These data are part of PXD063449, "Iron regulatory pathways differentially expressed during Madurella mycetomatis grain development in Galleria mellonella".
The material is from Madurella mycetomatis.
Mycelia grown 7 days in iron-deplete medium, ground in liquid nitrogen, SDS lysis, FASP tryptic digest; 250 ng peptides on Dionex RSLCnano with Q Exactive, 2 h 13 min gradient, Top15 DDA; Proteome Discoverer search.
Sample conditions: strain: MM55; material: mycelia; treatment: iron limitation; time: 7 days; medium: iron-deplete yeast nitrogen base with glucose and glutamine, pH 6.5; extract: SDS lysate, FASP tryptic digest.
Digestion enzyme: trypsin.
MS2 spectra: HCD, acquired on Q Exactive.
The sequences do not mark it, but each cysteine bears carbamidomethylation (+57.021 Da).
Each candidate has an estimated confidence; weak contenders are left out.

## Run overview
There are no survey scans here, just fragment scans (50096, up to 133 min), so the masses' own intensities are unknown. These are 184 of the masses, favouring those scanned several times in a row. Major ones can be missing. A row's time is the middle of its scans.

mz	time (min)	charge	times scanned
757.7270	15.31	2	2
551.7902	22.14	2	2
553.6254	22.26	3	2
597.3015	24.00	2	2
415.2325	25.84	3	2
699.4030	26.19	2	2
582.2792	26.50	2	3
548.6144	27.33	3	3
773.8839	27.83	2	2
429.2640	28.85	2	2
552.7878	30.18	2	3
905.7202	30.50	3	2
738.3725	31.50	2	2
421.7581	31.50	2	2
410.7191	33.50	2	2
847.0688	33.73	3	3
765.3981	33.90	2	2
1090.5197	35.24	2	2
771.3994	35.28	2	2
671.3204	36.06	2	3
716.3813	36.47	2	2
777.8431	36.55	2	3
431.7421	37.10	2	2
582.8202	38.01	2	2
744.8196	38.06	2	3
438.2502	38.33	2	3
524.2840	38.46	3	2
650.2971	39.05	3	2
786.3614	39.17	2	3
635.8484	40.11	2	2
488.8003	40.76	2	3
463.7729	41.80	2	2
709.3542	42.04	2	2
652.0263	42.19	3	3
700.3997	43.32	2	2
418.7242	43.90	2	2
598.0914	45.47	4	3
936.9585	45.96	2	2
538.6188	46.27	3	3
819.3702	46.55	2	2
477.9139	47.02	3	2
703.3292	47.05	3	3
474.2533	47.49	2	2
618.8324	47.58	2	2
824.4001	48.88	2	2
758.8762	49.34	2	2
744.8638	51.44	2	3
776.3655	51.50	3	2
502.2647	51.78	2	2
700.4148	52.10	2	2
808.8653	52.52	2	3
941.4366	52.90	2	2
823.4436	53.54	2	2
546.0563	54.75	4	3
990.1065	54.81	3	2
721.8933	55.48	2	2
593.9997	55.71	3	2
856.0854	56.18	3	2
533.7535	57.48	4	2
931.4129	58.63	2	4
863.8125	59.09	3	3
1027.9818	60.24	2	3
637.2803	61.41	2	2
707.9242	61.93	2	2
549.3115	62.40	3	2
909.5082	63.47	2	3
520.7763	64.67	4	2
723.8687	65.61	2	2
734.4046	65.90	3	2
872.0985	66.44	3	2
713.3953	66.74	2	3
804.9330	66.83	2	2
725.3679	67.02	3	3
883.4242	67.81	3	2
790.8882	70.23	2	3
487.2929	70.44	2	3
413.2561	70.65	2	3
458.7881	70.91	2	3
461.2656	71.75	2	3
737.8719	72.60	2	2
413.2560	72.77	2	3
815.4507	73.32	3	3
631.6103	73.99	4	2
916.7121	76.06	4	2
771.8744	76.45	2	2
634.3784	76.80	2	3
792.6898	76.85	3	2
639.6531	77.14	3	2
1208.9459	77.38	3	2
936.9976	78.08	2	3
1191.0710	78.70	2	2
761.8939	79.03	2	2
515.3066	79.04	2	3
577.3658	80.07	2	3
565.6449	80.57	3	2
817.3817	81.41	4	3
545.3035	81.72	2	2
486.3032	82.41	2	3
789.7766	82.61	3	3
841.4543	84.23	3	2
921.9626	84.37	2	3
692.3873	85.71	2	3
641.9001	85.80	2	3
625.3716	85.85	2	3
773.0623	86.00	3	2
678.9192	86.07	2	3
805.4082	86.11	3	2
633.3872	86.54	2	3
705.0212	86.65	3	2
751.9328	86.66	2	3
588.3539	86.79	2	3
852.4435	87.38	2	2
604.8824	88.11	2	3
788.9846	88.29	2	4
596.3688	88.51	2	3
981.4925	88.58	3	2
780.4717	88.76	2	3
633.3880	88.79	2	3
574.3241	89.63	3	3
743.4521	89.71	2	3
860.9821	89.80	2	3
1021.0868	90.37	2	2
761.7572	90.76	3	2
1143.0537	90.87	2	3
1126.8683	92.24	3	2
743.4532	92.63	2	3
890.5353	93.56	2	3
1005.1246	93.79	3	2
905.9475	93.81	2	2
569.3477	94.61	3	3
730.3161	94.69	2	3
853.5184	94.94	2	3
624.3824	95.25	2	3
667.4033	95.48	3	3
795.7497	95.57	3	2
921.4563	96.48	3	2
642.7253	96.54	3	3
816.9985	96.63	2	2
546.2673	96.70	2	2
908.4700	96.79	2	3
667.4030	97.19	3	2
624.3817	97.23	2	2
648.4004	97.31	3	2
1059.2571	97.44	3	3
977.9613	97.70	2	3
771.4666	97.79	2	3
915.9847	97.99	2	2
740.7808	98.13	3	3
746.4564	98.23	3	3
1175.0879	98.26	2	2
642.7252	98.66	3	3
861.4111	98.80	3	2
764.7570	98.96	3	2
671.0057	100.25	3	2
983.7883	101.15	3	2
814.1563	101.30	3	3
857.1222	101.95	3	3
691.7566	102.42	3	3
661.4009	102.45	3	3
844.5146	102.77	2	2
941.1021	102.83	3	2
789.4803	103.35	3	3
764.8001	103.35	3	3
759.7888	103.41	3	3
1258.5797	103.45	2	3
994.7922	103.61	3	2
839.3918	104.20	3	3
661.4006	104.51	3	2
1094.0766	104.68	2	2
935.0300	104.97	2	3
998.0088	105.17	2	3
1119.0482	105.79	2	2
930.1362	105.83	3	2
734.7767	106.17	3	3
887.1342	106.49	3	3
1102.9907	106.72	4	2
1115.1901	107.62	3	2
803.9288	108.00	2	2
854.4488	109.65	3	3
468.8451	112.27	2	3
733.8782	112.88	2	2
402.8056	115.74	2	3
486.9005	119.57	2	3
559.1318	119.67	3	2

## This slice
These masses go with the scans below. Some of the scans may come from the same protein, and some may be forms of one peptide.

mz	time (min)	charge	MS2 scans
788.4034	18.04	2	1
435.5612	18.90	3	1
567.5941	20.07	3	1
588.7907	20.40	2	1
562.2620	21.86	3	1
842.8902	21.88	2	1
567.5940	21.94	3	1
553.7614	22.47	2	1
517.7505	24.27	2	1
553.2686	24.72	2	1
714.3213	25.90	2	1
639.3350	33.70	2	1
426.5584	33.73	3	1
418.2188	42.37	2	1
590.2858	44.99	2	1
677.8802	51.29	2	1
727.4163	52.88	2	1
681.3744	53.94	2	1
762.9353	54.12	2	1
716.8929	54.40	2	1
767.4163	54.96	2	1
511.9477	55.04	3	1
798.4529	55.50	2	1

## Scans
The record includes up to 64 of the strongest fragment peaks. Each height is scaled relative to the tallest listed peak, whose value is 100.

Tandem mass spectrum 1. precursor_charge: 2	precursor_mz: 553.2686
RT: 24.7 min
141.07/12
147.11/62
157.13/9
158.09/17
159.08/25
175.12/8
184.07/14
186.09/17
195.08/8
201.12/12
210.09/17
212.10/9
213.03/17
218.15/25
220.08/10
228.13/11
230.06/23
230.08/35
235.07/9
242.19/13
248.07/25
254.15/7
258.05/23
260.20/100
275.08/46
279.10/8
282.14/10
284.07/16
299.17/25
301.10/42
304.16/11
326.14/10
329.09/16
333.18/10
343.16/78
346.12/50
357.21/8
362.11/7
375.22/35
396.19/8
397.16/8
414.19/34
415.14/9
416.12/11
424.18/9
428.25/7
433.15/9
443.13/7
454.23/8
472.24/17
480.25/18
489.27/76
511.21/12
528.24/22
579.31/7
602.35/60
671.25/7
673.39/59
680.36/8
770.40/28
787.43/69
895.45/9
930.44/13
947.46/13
Candidates, best first:
- ASCNALNDLK (0.99)
From: Heat shock protein 60 (MMYC01_201385, A0A175WCI9)
Peak assignments:
y2	260.20
LND internal	343.16
y4	489.27
y7	787.43
y1	147.11
y5	602.35
y6	673.39
CNA internal	346.12
CN internal	275.08
b3-H2O	301.10
y3	375.22
ND internal	230.08
y7-NH3	770.40
SC internal	248.07
b2	159.08
NAL internal	299.17
SC-H2O internal	230.06
NA internal	186.09
y4-NH3	472.24
NA-CO internal	158.09
y2-H2O	242.19
y8	947.46
y8-NH3	930.44
b2-H2O	141.07
LN internal	228.13
b4-NH3	416.12
SC-CO internal	220.08
b4	433.15
b4-H2O	415.14
y3-H2O	357.21
SCN internal	362.11

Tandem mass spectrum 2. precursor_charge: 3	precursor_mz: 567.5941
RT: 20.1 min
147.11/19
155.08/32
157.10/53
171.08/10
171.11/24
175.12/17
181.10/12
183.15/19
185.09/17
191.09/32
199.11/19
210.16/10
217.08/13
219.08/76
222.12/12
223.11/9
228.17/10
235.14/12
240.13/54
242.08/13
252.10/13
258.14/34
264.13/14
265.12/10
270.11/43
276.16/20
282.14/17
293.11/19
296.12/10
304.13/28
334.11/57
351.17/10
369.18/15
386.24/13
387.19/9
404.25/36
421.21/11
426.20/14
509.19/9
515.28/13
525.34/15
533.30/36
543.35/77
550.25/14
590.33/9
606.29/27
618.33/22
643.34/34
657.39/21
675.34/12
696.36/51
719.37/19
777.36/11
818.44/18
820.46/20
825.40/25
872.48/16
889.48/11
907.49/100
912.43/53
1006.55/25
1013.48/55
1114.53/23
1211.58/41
Candidates, best first:
- GVM(ox)ADPTTSEYEKEK (0.99)
From: Heat shock protein 60 (MMYC01_201385, A0A175WCI9)
Peak assignments:
M(ox)AD internal	334.11
y8	1013.48
b3-CH4SO	240.13
b2	157.10
y7	912.43
y5	696.36
y10	1211.58
y4	533.30
y3	404.25
y2-H2O	258.14
b3	304.13
y10++	606.29
y6	825.40
y9	1114.53
y2	276.16
y1	147.11
EKE-H2O internal	369.18
EYEK internal	550.25
b5-CH4SO	426.20
y3-H2O	386.24
y4-H2O	515.28
YEK internal	421.21
SEYE internal	509.19
EKE internal	387.19

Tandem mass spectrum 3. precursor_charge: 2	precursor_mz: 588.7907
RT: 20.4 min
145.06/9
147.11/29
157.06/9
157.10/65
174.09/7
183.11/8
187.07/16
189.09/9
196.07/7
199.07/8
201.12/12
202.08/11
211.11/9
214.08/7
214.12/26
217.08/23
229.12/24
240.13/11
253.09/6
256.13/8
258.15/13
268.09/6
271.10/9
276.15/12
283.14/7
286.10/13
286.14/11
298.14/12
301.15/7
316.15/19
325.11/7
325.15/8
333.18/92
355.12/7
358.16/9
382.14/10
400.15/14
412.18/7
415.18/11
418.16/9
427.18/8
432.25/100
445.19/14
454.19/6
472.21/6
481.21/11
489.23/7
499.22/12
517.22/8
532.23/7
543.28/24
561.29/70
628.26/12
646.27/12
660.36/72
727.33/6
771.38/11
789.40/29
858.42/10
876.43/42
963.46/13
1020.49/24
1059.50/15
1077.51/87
Candidates, best first:
- VGGSSEVEVGEK (0.99)
From: Heat shock protein 60 (MMYC01_201385, A0A175WCI9)
Peak assignments:
y4	432.25
y3	333.18
y11	1077.51
y6	660.36
y5	561.29
b2	157.10
y8	876.43
y1	147.11
y7	789.40
b3	214.12
y5-H2O	543.28
y10	1020.49
EV internal	229.12
SE internal	217.08
y3-NH3	316.15
GE internal	187.07
y11-H2O	1059.50
SEVE internal	445.19
y2-H2O	258.15
y9	963.46
b6-H2O	499.22
y2	276.15
EV-CO internal	201.12
y7-H2O	771.38
GGS internal	202.08
EVGE internal	415.18
EVG internal	286.14
y8-H2O	858.42
GS internal	145.06
EVE internal	358.16
EV-H2O internal	211.11
SE-CO internal	189.09
b6	517.22
SE-H2O internal	199.07
a6	489.23
b4-H2O	283.14
b4	301.15
b8-H2O	727.33

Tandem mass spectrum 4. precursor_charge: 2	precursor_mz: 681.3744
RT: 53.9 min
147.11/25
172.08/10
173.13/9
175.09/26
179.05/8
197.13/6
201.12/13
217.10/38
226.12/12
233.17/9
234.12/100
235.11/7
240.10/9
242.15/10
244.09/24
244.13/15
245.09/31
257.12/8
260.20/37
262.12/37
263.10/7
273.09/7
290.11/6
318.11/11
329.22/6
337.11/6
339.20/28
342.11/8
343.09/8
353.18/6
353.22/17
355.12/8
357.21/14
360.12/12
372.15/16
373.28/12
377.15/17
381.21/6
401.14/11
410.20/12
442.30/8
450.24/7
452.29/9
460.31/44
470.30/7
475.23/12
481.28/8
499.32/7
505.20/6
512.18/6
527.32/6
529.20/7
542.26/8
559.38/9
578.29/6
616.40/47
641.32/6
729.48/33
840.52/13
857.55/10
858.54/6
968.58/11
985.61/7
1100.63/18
Candidates, best first:
- NFDQQLGVSIIK (0.99)
From: Heat shock protein 60 (MMYC01_201385, A0A175WCI9)
Peak assignments:
a2	234.12
y6	616.40
y4	460.31
b2	262.12
y2	260.20
y7	729.48
b2-NH3	245.09
y1	147.11
DQ internal	244.09
y10	1100.63
b3	377.15
DQQ internal	372.15
GVS internal	244.13
LGVS internal	357.21
SI internal	201.12
y8-NH3	840.52
b3-NH3	360.12
y3	373.28
GVS-H2O internal	226.12
y9-NH3	968.58
QL internal	242.15
y8	857.55
SI-CO internal	173.13
y5	559.38
y4-H2O	442.30
QQ internal	257.12
FD-CO internal	235.11
FD internal	263.10
y9	985.61
b4	505.20

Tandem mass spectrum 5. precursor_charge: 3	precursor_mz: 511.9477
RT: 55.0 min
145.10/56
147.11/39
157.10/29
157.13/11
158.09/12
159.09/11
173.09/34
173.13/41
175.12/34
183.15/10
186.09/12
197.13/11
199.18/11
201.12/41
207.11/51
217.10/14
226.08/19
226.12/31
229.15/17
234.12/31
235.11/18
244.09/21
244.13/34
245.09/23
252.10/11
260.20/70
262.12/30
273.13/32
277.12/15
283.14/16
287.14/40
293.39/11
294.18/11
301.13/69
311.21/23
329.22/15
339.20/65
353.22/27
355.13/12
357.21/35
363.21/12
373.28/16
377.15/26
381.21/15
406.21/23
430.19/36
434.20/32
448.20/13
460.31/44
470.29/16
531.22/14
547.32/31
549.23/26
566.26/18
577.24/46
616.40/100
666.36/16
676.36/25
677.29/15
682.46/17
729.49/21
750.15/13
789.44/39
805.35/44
Relative to scan 4, this peptide measures about 172.09 Da heavier. Shared peaks include scan 4's y1, y2, y3, y4, y6 and y7. Moved by the same mass: that scan's b2 to 434.20 (b4 here), b3 to 549.23 (b5 here), b4 to 677.29 (b6 here).
Candidates, best first:
- TANFDQQLGVSIIK (0.99)
From: Heat shock protein 60 (MMYC01_201385, A0A175WCI9)
Peak assignments:
y6	616.40
y2	260.20
a2	145.10
b7	805.35
y4	460.31
b3	287.14
y1	147.11
LGVS internal	357.21
GVS internal	244.13
b2	173.09
b4	434.20
GVS-H2O internal	226.12
NFD internal	377.15
b5	549.23
a4	406.21
y7	729.49
y3	373.28
b6	677.29
b5-H2O	531.22

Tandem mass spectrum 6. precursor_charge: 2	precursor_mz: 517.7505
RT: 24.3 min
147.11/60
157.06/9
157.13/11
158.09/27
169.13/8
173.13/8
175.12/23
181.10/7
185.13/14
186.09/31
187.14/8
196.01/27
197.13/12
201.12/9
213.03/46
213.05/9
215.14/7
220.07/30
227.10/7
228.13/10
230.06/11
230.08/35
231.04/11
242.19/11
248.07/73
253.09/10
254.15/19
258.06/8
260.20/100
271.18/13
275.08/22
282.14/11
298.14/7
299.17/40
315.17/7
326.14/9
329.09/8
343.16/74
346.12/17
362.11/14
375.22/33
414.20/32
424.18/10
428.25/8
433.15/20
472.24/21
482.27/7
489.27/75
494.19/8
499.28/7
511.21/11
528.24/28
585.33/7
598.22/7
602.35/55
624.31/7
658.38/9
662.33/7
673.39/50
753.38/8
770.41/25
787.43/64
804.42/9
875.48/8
Compared with scan 1, this peptide measures about 71.04 Da lighter. Shared peaks include that scan's y1, y2, y3, y4, y5, y6 and y7. Shifted by that mass: scan 1's b4 to 362.11 (b3 here).
Candidates, best first:
- SCNALNDLK (0.99)
From: Heat shock protein 60 (MMYC01_201385, A0A175WCI9)
Peak assignments:
y2	260.20
y4	489.27
LND internal	343.16
b2	248.07
y7	787.43
y1	147.11
y5	602.35
y6	673.39
NAL internal	299.17
ND internal	230.08
y3	375.22
ALND internal	414.20
NA internal	186.09
a2	220.07
NA-CO internal	158.09
y7-NH3	770.41
CN internal	275.08
y4-NH3	472.24
b4	433.15
CNA internal	346.12
b3	362.11
AL internal	185.13
b2-H2O	230.06
y2-H2O	242.19
AL-CO internal	157.13
LN internal	228.13
y5-NH3	585.33

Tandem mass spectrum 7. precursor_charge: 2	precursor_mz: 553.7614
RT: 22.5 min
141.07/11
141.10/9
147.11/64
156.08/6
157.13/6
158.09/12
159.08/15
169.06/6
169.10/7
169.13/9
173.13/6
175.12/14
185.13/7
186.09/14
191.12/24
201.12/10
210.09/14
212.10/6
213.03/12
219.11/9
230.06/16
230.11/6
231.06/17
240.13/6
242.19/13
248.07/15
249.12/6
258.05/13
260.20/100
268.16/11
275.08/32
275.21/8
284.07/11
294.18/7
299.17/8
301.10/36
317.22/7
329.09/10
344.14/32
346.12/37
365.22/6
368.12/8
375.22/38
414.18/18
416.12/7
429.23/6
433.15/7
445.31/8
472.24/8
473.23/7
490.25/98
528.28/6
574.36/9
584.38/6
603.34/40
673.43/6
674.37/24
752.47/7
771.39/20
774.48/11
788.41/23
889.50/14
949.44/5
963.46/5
Relative to scan 1, the neutral mass is about 0.99 Da heavier. The peaks in common include that scan's b2, b4, y1, y2 and y3. Shifted by that mass: scan 1's y4 to 490.25, y5 to 603.34, y6 to 674.37, y7 to 788.41.
Candidates, best first:
- ASCNALN(deam)DLK (0.99)
From: Heat shock protein 60 (MMYC01_201385, A0A175WCI9)
Peak assignments:
y2	260.20
y4	490.25
y1	147.11
y5	603.34
y3	375.22
CNA internal	346.12
b3-H2O	301.10
LN(deam)D internal	344.14
CN internal	275.08
y6	674.37
y7	788.41
y7-NH3	771.39
N(deam)D internal	231.06
SC-H2O internal	230.06
b2	159.08
SC internal	248.07
NA internal	186.09
y2-H2O	242.19
NA-CO internal	158.09
b2-H2O	141.07
y4-H2O	472.24
NAL internal	299.17
b4-NH3	416.12
AL internal	185.13
b4	433.15
AL-CO internal	157.13

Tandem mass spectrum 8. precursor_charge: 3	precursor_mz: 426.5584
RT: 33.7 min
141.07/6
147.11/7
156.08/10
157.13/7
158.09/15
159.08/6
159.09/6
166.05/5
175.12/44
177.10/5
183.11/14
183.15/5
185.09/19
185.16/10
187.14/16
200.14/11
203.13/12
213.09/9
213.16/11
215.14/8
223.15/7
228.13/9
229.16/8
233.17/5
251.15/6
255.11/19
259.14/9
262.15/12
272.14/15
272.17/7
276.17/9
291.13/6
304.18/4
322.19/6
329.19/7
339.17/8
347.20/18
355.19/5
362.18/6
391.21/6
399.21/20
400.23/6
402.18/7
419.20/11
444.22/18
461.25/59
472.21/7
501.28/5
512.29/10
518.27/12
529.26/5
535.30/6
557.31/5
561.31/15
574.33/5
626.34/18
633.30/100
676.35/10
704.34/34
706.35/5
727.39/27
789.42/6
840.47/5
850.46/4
Candidates, best first:
- DRFVDALNATR (0.99)
From: Heat shock protein 60 (MMYC01_201385, A0A175WCI9)
Peak assignments:
b5	633.30
y4	461.25
y1	175.12
b6	704.34
b2-NH3	255.11
y4-NH3	444.22
y3	347.20
y1-NH3	158.09
b2	272.14
b4	518.27
LN-CO internal	200.14
b3	419.20
LN internal	228.13
y2	276.17
y2-NH3	259.14
b3-NH3	402.18
y3-H2O	329.19
a3	391.21
y5	574.33
RF internal	304.18
Another precursor seems to contribute: DPLNLTNLHSR, charge 3, m/z 427.23; its peaks: b2 213.09, y2 262.15, y3 399.21, y4 512.29, y5 626.34, y6 727.39, y7 840.47

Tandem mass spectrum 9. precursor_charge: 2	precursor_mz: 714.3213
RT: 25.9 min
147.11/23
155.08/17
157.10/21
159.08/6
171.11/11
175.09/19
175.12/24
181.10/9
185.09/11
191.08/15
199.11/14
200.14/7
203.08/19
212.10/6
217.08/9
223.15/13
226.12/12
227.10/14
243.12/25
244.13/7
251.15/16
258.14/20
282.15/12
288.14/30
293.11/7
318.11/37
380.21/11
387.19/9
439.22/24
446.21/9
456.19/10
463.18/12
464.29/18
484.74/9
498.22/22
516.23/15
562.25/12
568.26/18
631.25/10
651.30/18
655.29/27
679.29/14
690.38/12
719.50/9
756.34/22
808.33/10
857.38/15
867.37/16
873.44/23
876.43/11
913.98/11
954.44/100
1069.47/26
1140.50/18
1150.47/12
Candidates, best first:
- GVMADPTTSEYEK (0.99)
From: Heat shock protein 60 (MMYC01_201385, A0A175WCI9)
Peak assignments:
y8	954.44
MAD internal	318.11
b3	288.14
y5	655.29
y9	1069.47
y3	439.22
y1	147.11
y6	756.34
b2	157.10
y2-H2O	258.14
y4	568.26
y10	1140.50
y7	857.38
PTTSE internal	516.23
PTTSEY internal	679.29
y10-NH3++	562.25
b5-H2O	456.19
PTTS internal	387.19

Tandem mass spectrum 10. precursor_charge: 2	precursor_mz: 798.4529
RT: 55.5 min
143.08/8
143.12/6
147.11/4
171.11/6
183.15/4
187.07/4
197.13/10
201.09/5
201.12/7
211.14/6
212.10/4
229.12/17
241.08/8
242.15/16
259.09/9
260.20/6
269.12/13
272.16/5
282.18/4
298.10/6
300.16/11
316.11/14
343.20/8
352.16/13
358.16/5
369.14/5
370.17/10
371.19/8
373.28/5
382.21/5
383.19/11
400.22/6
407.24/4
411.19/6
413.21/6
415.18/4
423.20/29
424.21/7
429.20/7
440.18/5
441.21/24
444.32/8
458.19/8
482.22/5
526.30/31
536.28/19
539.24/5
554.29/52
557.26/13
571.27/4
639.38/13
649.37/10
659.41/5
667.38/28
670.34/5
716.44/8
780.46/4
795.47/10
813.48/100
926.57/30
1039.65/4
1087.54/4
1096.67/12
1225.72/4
Candidates, best first:
- AAVEEGILPGGGTALIK (0.99)
From: Heat shock protein 60 (MMYC01_201385, A0A175WCI9)
Peak assignments:
y9	813.48
y10	926.57
PGGGTA internal	441.21
b3	242.15
EEG internal	316.11
b6	557.26
PGGG internal	269.12
y12	1096.67
AVE internal	300.16
PGGGT internal	370.17
y9-H2O	795.47
y8	716.44
b4	371.19
a4	343.20
b2	143.08
y4	444.32
AVEE internal	429.20
y2	260.20
EEG-H2O internal	298.10
y7	659.41
b7	670.34
y3	373.28
VEE internal	358.16
b6-H2O	539.24
b5-H2O	482.22
y13	1225.72
y11	1039.65
y1	147.11
VEEG internal	415.18
y9++	407.24
PGG internal	212.10

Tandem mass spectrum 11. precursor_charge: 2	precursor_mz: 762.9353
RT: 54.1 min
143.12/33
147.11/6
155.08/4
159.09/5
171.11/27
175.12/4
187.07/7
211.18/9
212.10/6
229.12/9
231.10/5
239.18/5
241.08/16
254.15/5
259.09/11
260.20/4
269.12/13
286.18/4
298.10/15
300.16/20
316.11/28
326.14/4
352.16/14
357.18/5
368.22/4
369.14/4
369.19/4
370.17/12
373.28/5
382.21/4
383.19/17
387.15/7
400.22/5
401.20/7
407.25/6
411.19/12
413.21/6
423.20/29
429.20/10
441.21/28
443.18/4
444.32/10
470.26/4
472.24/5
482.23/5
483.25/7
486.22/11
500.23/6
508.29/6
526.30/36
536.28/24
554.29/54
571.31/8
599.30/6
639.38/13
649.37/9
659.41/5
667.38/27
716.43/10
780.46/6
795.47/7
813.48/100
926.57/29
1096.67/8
Compared with scan 10, the neutral mass is about 71.04 Da lighter. Shared peaks include scan 10's y3, y4, y7, y8, y9, y9++, y10 and y12. Moved by the same mass: that scan's b3 to 171.11 (b2 here), b4 to 300.16 (b3 here), b6 to 486.22 (b5 here), b7 to 599.30 (b6 here).
Candidates, best first:
- AVEEGILPGGGTALIK (0.99)
From: Heat shock protein 60 (MMYC01_201385, A0A175WCI9)
Peak assignments:
y9	813.48
a2	143.12
y10	926.57
EEG internal	316.11
PGGGTA internal	441.21
b2	171.11
b3	300.16
EEG-H2O internal	298.10
PGGG internal	269.12
PGGGT internal	370.17
b4-H2O	411.19
b5	486.22
y8	716.43
y4	444.32
b4	429.20
y12	1096.67
a6	571.31
a4	401.20
y9-H2O	795.47
b6	599.30
PGG internal	212.10
y1	147.11
y9++	407.25
y3	373.28
y7	659.41
y2	260.20
TAL internal	286.18

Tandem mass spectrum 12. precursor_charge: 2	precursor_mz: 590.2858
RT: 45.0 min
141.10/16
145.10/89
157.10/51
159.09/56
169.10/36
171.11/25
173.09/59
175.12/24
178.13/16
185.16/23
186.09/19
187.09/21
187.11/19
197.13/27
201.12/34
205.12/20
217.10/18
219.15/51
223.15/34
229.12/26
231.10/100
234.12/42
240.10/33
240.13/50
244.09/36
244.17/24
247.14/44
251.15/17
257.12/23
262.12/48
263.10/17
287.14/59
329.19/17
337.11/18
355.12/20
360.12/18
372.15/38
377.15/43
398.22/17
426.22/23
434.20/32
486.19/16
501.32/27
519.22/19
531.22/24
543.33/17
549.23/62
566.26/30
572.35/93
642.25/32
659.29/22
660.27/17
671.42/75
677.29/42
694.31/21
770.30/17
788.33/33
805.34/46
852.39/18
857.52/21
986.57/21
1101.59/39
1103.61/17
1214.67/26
Compared with scan 5, this peptide measures about 354.26 Da lighter. The peaks in common include that scan's b2, b3, b4, b5, b6 and b7.
Candidates, best first:
- TANFDQQLGVS (0.99)
From: Heat shock protein 60 (MMYC01_201385, A0A175WCI9)
Peak assignments:
a2	145.10
b5	549.23
b3	287.14
b2	173.09
b7	805.34
NFD internal	377.15
b6	677.29
DQQ internal	372.15
b7-NH3	788.33
b4	434.20
b5-H2O	531.22
b6-H2O	659.29
y2	205.12
FDQQ internal	519.22
y2-H2O	187.11
b6-NH3	660.27

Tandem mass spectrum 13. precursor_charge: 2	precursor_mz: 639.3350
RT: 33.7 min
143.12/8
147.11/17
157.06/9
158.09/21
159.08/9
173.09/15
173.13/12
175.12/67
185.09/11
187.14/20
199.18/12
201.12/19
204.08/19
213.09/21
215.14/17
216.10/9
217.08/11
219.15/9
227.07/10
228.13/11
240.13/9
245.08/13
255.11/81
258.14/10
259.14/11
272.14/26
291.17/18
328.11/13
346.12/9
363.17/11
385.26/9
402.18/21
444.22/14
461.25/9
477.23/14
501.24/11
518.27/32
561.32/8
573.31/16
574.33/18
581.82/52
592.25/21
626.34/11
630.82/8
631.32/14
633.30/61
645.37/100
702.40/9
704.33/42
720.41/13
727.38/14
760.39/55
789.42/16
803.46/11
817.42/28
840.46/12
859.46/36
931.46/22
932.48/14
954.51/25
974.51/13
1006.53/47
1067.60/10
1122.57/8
The same neutral mass as scan 8, in a different charge state and at about the same time. The peaks in common include scan 8's b2, b4, b5, b6, y1, y4 and y5.
Candidates, best first:
- DRFVDALNATR (0.99)
From: Heat shock protein 60 (MMYC01_201385, A0A175WCI9)
Peak assignments:
y6	645.37
b2-NH3	255.11
y1	175.12
b5	633.30
y7	760.39
y10++	581.82
y9	1006.53
b6	704.33
y8	859.46
b4	518.27
b7	817.42
b2	272.14
b8	931.46
b3-NH3	402.18
y1-NH3	158.09
y5	574.33
a7	789.42
y10-NH3++	573.31
AT internal	173.09
y4-NH3	444.22
b4-NH3	501.24
y2-NH3	259.14
LN internal	228.13
y4	461.25
prec-NH3++	630.82

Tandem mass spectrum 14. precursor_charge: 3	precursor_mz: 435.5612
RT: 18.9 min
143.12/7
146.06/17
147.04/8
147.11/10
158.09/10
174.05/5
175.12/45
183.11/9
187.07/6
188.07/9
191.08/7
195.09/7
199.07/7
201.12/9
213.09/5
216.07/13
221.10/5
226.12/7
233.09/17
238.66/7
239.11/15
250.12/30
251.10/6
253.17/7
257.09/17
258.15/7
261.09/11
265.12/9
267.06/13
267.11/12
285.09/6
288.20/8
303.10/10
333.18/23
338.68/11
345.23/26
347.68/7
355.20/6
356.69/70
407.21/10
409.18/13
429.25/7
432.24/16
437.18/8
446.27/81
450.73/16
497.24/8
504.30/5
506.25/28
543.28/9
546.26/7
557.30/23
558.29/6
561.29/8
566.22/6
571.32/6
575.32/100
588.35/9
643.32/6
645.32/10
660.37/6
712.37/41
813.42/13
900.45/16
Compared with scan 3, this peptide measures about 128.09 Da heavier. Recurring here: scan 3's y1, y3, y4 and y5. Shifted by that mass: scan 3's b4 to 429.25 (b5 here), b6 to 645.32 (b7 here).
Candidates, best first:
- KVGGSSEVEVGEK (0.90)
From: Heat shock protein 60 (MMYC01_201385, A0A175WCI9)
Peak assignments:
y3	333.18
y4	432.24
b7	645.32
y1	147.11
y5-H2O	543.28
y5	561.29
y2-H2O	258.15
b5	429.25

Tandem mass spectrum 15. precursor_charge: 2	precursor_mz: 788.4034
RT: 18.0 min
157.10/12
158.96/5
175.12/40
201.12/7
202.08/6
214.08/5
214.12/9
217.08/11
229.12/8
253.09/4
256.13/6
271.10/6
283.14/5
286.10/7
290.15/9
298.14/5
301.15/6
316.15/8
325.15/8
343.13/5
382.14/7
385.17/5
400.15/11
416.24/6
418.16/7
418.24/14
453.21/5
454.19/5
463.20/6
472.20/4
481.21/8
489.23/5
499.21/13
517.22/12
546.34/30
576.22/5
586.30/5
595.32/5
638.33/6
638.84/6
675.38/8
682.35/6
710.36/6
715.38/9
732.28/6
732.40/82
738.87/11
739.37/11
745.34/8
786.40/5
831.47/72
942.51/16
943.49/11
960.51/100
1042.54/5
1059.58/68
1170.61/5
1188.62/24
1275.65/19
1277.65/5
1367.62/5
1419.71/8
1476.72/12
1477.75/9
Relative to scan 3, the neutral mass is about 399.23 Da heavier. Shared peaks include scan 3's b2, b3, b4 and b6. Shifted by that mass: scan 3's y1 to 546.34 (y4 here), y2 to 675.38 (y5 here), y3 to 732.40 (y6 here), y4 to 831.47 (y7 here), y5 to 960.51 (y8 here).
Candidates, best first:
- VGGSSEVEVGEKKDR (0.99)
From: Heat shock protein 60 (MMYC01_201385, A0A175WCI9)
Peak assignments:
y8	960.51
y6	732.40
y7	831.47
y9	1059.58
y1	175.12
y4	546.34
y10	1188.62
y11	1275.65
y8-H2O	942.51
y3	418.24
b6-H2O	499.21
y14	1476.72
b2	157.10
b6	517.22
SE internal	217.08
y14++ isotope	739.37
y8-NH3	943.49
y14++	738.87
y2	290.15
b3	214.12
y6-NH3	715.38
EV internal	229.12
SEV internal	316.15
y13	1419.71
y5	675.38
b8	745.34
EV-CO internal	201.12
GGS internal	202.08
y7++	416.24
y11++ isotope	638.84
y11++	638.33
y13++	710.36
b4	301.15
y10-H2O	1170.61
a6	489.23
b4-H2O	283.14
SEV-H2O internal	298.14
y10-NH3++	586.30

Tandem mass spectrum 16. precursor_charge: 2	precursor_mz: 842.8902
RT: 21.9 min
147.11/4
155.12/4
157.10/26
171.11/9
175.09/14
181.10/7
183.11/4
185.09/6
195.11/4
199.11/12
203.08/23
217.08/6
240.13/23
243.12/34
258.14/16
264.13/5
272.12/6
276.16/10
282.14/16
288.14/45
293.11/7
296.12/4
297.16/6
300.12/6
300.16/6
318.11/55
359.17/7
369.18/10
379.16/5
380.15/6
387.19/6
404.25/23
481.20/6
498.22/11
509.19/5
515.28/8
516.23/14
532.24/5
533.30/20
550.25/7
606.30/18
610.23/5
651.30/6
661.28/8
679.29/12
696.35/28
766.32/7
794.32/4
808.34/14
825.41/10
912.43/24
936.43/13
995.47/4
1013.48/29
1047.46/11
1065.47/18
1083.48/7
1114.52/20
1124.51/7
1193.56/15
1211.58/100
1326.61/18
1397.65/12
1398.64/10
Compared with scan 2, the neutral mass is about 15.99 Da lighter. The peaks in common include scan 2's y4, y5, y6, y7, y8, y9, y10 and y10++. Shifted by that mass: scan 2's b3 to 288.14.
Candidates, best first:
- GVMADPTTSEYEKEK (0.99)
From: Heat shock protein 60 (MMYC01_201385, A0A175WCI9)
Peak assignments:
y10	1211.58
MAD internal	318.11
b3	288.14
y8	1013.48
y5	696.35
b2	157.10
y7	912.43
MA internal	203.08
y3	404.25
y9	1114.52
y4	533.30
y10++	606.30
y11	1326.61
y2-H2O	258.14
PTT-H2O internal	282.14
y10-H2O	1193.56
MA-CO internal	175.09
PTTSE internal	516.23
y12	1397.65
PT internal	199.11
y2	276.16
EKE-H2O internal	369.18
y6	825.41
PT-CO internal	171.11
y4-H2O	515.28
PT-H2O internal	181.10
b4	359.17
EY internal	293.11
EYEK internal	550.25
SEY internal	380.15
EKE internal	387.19
SE internal	217.08
PTT internal	300.16
SEYE internal	509.19
y1	147.11
y8-H2O	995.47

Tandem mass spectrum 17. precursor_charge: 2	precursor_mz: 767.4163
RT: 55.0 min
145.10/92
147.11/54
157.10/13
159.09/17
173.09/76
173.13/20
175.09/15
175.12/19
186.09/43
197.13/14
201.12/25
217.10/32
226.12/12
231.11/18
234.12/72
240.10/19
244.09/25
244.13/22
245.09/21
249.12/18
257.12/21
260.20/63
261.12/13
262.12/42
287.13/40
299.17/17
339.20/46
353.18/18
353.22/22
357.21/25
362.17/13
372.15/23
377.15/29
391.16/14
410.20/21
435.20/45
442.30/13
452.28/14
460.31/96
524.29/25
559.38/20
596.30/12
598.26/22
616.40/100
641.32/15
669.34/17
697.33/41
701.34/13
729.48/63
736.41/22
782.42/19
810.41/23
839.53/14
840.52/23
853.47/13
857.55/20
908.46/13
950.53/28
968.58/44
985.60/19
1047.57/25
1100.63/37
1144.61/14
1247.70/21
Same neutral mass as scan 5, at another charge and at about the same time. The peaks in common include that scan's b2, b3, y1, y2, y4, y6 and y7.
Candidates, best first:
- TANFDQQLGVSIIK (0.99)
From: Heat shock protein 60 (MMYC01_201385, A0A175WCI9)
Peak assignments:
y6	616.40
y4	460.31
a2	145.10
b2	173.09
NF-CO internal	234.12
y2	260.20
y7	729.48
y1	147.11
y9-NH3	968.58
AN internal	186.09
NF internal	262.12
b3	287.13
y10	1100.63
NFD internal	377.15
SI internal	201.12
LGVS internal	357.21
DQ internal	244.09
DQQ internal	372.15
y8-NH3	840.52
GVS internal	244.13
QQ internal	257.12
y11	1247.70
y8	857.55
y5	559.38
SI-CO internal	173.13
y9	985.60
QLG internal	299.17
y8-H2O	839.53
GV internal	157.10
y4-H2O	442.30
GVS-H2O internal	226.12

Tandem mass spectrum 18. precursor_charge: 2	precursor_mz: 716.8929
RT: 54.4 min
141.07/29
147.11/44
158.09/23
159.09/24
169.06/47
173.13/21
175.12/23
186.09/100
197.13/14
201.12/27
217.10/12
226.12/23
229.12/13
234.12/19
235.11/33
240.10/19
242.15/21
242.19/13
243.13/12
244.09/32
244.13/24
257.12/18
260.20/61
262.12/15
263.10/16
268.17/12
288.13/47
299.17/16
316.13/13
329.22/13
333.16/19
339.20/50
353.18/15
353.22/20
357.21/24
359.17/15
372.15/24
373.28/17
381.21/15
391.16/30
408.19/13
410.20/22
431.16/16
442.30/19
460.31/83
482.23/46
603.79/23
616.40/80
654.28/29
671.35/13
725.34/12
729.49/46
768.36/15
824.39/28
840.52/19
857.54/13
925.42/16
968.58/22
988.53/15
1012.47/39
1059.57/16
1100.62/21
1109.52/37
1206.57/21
Relative to scan 4, the neutral mass is about 71.04 Da heavier. The peaks in common include scan 4's y1, y2, y3, y4, y6, y7 and y8. Shifted by that mass: that scan's b2 to 333.16 (b3 here).
Candidates, best first:
- ANFDQQLGVSIIK (0.99)
From: Heat shock protein 60 (MMYC01_201385, A0A175WCI9)
Peak assignments:
b2	186.09
y4	460.31
y6	616.40
y2	260.20
b2-NH3	169.06
y7	729.49
y1	147.11
FDQ internal	391.16
DQQ internal	372.15
LGVS internal	357.21
GVS internal	244.13
GVS-H2O internal	226.12
a2	158.09
y9-NH3	968.58
b3	333.16
y8-NH3	840.52
y4-H2O	442.30
y3	373.28
b4-NH3	431.16
QLG internal	299.17
y2-H2O	242.19
y8	857.54
b3-NH3	316.13

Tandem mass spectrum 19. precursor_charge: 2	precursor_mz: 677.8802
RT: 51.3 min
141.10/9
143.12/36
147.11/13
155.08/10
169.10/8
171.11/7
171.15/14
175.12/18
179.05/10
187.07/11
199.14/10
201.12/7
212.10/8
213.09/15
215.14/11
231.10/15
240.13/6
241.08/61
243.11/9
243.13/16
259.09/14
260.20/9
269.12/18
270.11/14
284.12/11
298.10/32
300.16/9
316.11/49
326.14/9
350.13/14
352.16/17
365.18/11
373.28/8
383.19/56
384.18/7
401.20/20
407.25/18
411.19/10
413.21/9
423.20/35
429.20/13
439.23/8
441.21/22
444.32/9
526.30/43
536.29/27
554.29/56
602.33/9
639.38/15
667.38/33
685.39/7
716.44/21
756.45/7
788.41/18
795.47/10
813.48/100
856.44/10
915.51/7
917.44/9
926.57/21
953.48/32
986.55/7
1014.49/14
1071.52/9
Against scan 11, this peptide measures about 170.11 Da lighter. The peaks in common include scan 11's y1, y2, y3, y4, y8, y9, y9++ and y10. Moved by the same mass: scan 11's b4 to 259.09 (b2 here), b5 to 316.11 (b3 here), b6 to 429.20 (b4 here).
Candidates, best first:
- EEGILPGGGTALIK (0.99)
From: Heat shock protein 60 (MMYC01_201385, A0A175WCI9)
Peak assignments:
y9	813.48
b2-H2O	241.08
b3	316.11
b3-H2O	298.10
PGGGTA internal	441.21
y8	716.44
y10	926.57
a4	401.20
y9++	407.25
PGGG internal	269.12
a2	231.10
b2	259.09
b4	429.20
y1	147.11
b4-H2O	411.19
y9-H2O	795.47
EGI internal	300.16
y2	260.20
y4	444.32
PGG internal	212.10
y3	373.28

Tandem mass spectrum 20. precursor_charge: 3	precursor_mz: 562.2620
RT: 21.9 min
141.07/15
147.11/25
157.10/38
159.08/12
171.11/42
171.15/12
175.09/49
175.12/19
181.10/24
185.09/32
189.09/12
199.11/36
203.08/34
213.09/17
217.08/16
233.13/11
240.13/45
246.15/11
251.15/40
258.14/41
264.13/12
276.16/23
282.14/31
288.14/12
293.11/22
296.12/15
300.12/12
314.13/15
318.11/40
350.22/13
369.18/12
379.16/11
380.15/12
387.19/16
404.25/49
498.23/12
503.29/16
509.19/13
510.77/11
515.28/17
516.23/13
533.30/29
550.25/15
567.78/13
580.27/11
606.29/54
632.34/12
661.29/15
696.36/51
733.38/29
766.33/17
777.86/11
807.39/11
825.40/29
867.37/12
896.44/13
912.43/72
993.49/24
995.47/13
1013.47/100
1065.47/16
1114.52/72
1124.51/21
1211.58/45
The same neutral mass as scan 16, at another charge and at about the same time. Recurring here: scan 16's y4, y5, y6, y7, y8, y9, y10 and y10++.
Candidates, best first:
- GVMADPTTSEYEKEK (0.99)
From: Heat shock protein 60 (MMYC01_201385, A0A175WCI9)
Peak assignments:
y8	1013.47
y7	912.43
y9	1114.52
y10++	606.29
y5	696.36
y3	404.25
MA-CO internal	175.09
y10	1211.58
PT-CO internal	171.11
y2-H2O	258.14
MAD internal	318.11
b2	157.10
PT internal	199.11
MA internal	203.08
DP-CO internal	185.09
y6	825.40
y4	533.30
y1	147.11
PT-H2O internal	181.10
y2	276.16
EY internal	293.11
y4-H2O	515.28
DP internal	213.09
SE internal	217.08
EKE internal	387.19
EYEK internal	550.25
DPT internal	314.13
DPT-H2O internal	296.12
PTTSE internal	516.23
y8-H2O	995.47
SEYE internal	509.19
TS internal	189.09
b3	288.14
SEY internal	380.15
EKE-H2O internal	369.18
y6-H2O	807.39
Another precursor seems to contribute: LHVVEDPYTEKEAR, charge 3, m/z 562.62; its peaks: y1 175.12, y2 246.15, b2 251.15, b3 350.22, y4 503.29, y5 632.34, y6 733.38, y8 993.49

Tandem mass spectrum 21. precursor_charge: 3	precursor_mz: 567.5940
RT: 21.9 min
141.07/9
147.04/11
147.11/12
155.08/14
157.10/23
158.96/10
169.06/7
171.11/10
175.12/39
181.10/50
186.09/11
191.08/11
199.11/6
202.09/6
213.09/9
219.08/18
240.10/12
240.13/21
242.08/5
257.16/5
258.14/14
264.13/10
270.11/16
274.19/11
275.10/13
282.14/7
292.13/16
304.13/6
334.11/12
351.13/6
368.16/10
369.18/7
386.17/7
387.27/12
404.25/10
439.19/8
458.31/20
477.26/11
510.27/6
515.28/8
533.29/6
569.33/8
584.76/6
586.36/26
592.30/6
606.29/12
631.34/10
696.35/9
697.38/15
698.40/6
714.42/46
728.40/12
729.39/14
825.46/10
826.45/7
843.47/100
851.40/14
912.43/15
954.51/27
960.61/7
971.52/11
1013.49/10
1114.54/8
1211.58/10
Same precursor as scan 2, but 2 min later. Shared peaks include scan 2's y3, y4, y5, y7, y8, y9, y10 and y10++.
Candidates, best first:
- GVM(ox)ADPTTSEYEKEK (0.99)
From: Heat shock protein 60 (MMYC01_201385, A0A175WCI9)
Peak assignments:
b2	157.10
b3-CH4SO	240.13
y7	912.43
y2-H2O	258.14
y1	147.11
y10++	606.29
y10	1211.58
y3	404.25
y8	1013.49
y5	696.35
y4-H2O	515.28
y9	1114.54
b3	304.13
y4	533.29

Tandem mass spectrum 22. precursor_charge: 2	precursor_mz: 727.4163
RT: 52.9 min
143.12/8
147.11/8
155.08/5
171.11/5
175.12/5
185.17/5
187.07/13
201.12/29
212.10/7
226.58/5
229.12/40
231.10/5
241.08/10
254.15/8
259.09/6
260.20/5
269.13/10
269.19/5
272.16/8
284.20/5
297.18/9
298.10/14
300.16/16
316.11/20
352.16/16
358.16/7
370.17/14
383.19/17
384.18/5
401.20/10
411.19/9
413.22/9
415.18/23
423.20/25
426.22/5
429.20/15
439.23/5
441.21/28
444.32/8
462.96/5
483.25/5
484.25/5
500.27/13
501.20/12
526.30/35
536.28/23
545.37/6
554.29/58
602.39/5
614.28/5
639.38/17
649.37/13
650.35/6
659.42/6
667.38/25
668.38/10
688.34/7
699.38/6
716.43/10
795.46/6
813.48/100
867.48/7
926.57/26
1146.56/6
Relative to scan 11, this peptide measures about 71.04 Da lighter. The peaks in common include that scan's y1, y2, y4, y8, y9 and y10. Moved by the same mass: that scan's b3 to 229.12 (b2 here), b4 to 358.16 (b3 here), b5 to 415.18 (b4 here).
Candidates, best first:
- VEEGILPGGGTALIK (0.99)
From: Heat shock protein 60 (MMYC01_201385, A0A175WCI9)
Peak assignments:
y9	813.48
b2	229.12
a2	201.12
PGGGTA internal	441.21
y10	926.57
b4	415.18
EEG internal	316.11
EGI internal	300.16
EEGI internal	429.20
PGGGT internal	370.17
EEG-H2O internal	298.10
PGGG internal	269.13
y8	716.43
y4	444.32
y1	147.11
PGG internal	212.10
b3	358.16
y9-H2O	795.46
y5	545.37
GIL internal	284.20
y2	260.20
y6	602.39

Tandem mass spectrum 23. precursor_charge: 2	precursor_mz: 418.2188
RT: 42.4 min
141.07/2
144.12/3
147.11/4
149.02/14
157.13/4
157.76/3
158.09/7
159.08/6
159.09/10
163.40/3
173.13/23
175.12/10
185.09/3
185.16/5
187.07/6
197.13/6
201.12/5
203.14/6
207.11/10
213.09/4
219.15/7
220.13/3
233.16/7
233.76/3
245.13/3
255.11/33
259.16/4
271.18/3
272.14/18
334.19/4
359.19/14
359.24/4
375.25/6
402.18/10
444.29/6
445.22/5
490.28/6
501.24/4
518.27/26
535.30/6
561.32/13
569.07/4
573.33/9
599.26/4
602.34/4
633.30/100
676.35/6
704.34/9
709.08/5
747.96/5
Relative to scan 8, the neutral mass is about 442.23 Da lighter. The peaks in common include that scan's b2, b4, b5 and b6.
Candidates, best first:
- DRFVDAL (0.85)
From: Heat shock protein 60 (MMYC01_201385, A0A175WCI9)
Peak assignments:
b5	633.30
b2-NH3	255.11
b4	518.27
b2	272.14
b3-NH3	402.18
b6	704.34
DA internal	187.07
a4	490.28
DA-CO internal	159.08
y2	203.14
a6	676.35
b4-NH3	501.24

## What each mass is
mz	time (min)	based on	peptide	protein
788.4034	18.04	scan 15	VGGSSEVEVGEKKDR	Heat shock protein 60 (A0A175WCI9)
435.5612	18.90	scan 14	KVGGSSEVEVGEK	Heat shock protein 60 (A0A175WCI9)
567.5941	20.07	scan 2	GVM(ox)ADPTTSEYEKEK	Heat shock protein 60 (A0A175WCI9)
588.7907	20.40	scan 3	VGGSSEVEVGEK	Heat shock protein 60 (A0A175WCI9)
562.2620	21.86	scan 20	GVMADPTTSEYEKEK	Heat shock protein 60 (A0A175WCI9)
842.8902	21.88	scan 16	GVMADPTTSEYEKEK	Heat shock protein 60 (A0A175WCI9)
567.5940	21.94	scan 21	GVM(ox)ADPTTSEYEKEK	Heat shock protein 60 (A0A175WCI9)
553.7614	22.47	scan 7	ASCNALN(deam)DLK	Heat shock protein 60 (A0A175WCI9)
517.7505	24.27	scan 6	SCNALNDLK	Heat shock protein 60 (A0A175WCI9)
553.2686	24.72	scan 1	ASCNALNDLK	Heat shock protein 60 (A0A175WCI9)
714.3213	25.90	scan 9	GVMADPTTSEYEK	Heat shock protein 60 (A0A175WCI9)
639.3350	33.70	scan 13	DRFVDALNATR	Heat shock protein 60 (A0A175WCI9)
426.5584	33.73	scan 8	DRFVDALNATR	Heat shock protein 60 (A0A175WCI9)
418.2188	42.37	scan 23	DRFVDAL	Heat shock protein 60 (A0A175WCI9)
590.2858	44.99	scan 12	TANFDQQLGVS	Heat shock protein 60 (A0A175WCI9)
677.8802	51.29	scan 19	EEGILPGGGTALIK	Heat shock protein 60 (A0A175WCI9)
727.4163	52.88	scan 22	VEEGILPGGGTALIK	Heat shock protein 60 (A0A175WCI9)
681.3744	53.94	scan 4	NFDQQLGVSIIK	Heat shock protein 60 (A0A175WCI9)
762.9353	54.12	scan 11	AVEEGILPGGGTALIK	Heat shock protein 60 (A0A175WCI9)
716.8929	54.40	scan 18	ANFDQQLGVSIIK	Heat shock protein 60 (A0A175WCI9)
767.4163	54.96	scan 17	TANFDQQLGVSIIK	Heat shock protein 60 (A0A175WCI9)
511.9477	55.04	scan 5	TANFDQQLGVSIIK	Heat shock protein 60 (A0A175WCI9)
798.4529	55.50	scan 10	AAVEEGILPGGGTALIK	Heat shock protein 60 (A0A175WCI9)

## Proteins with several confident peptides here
- Scans 1, 2, 3, 4, 5, 6, 7, 8, 9, 10, 11, 12, 13, 14, 15, 16, 17, 18, 19, 20, 21, 22 and 23: 17 peptides of Heat shock protein 60 (MMYC01_201385, A0A175WCI9). These scans cover residues 377-391 and 407-472 of its 581 residues.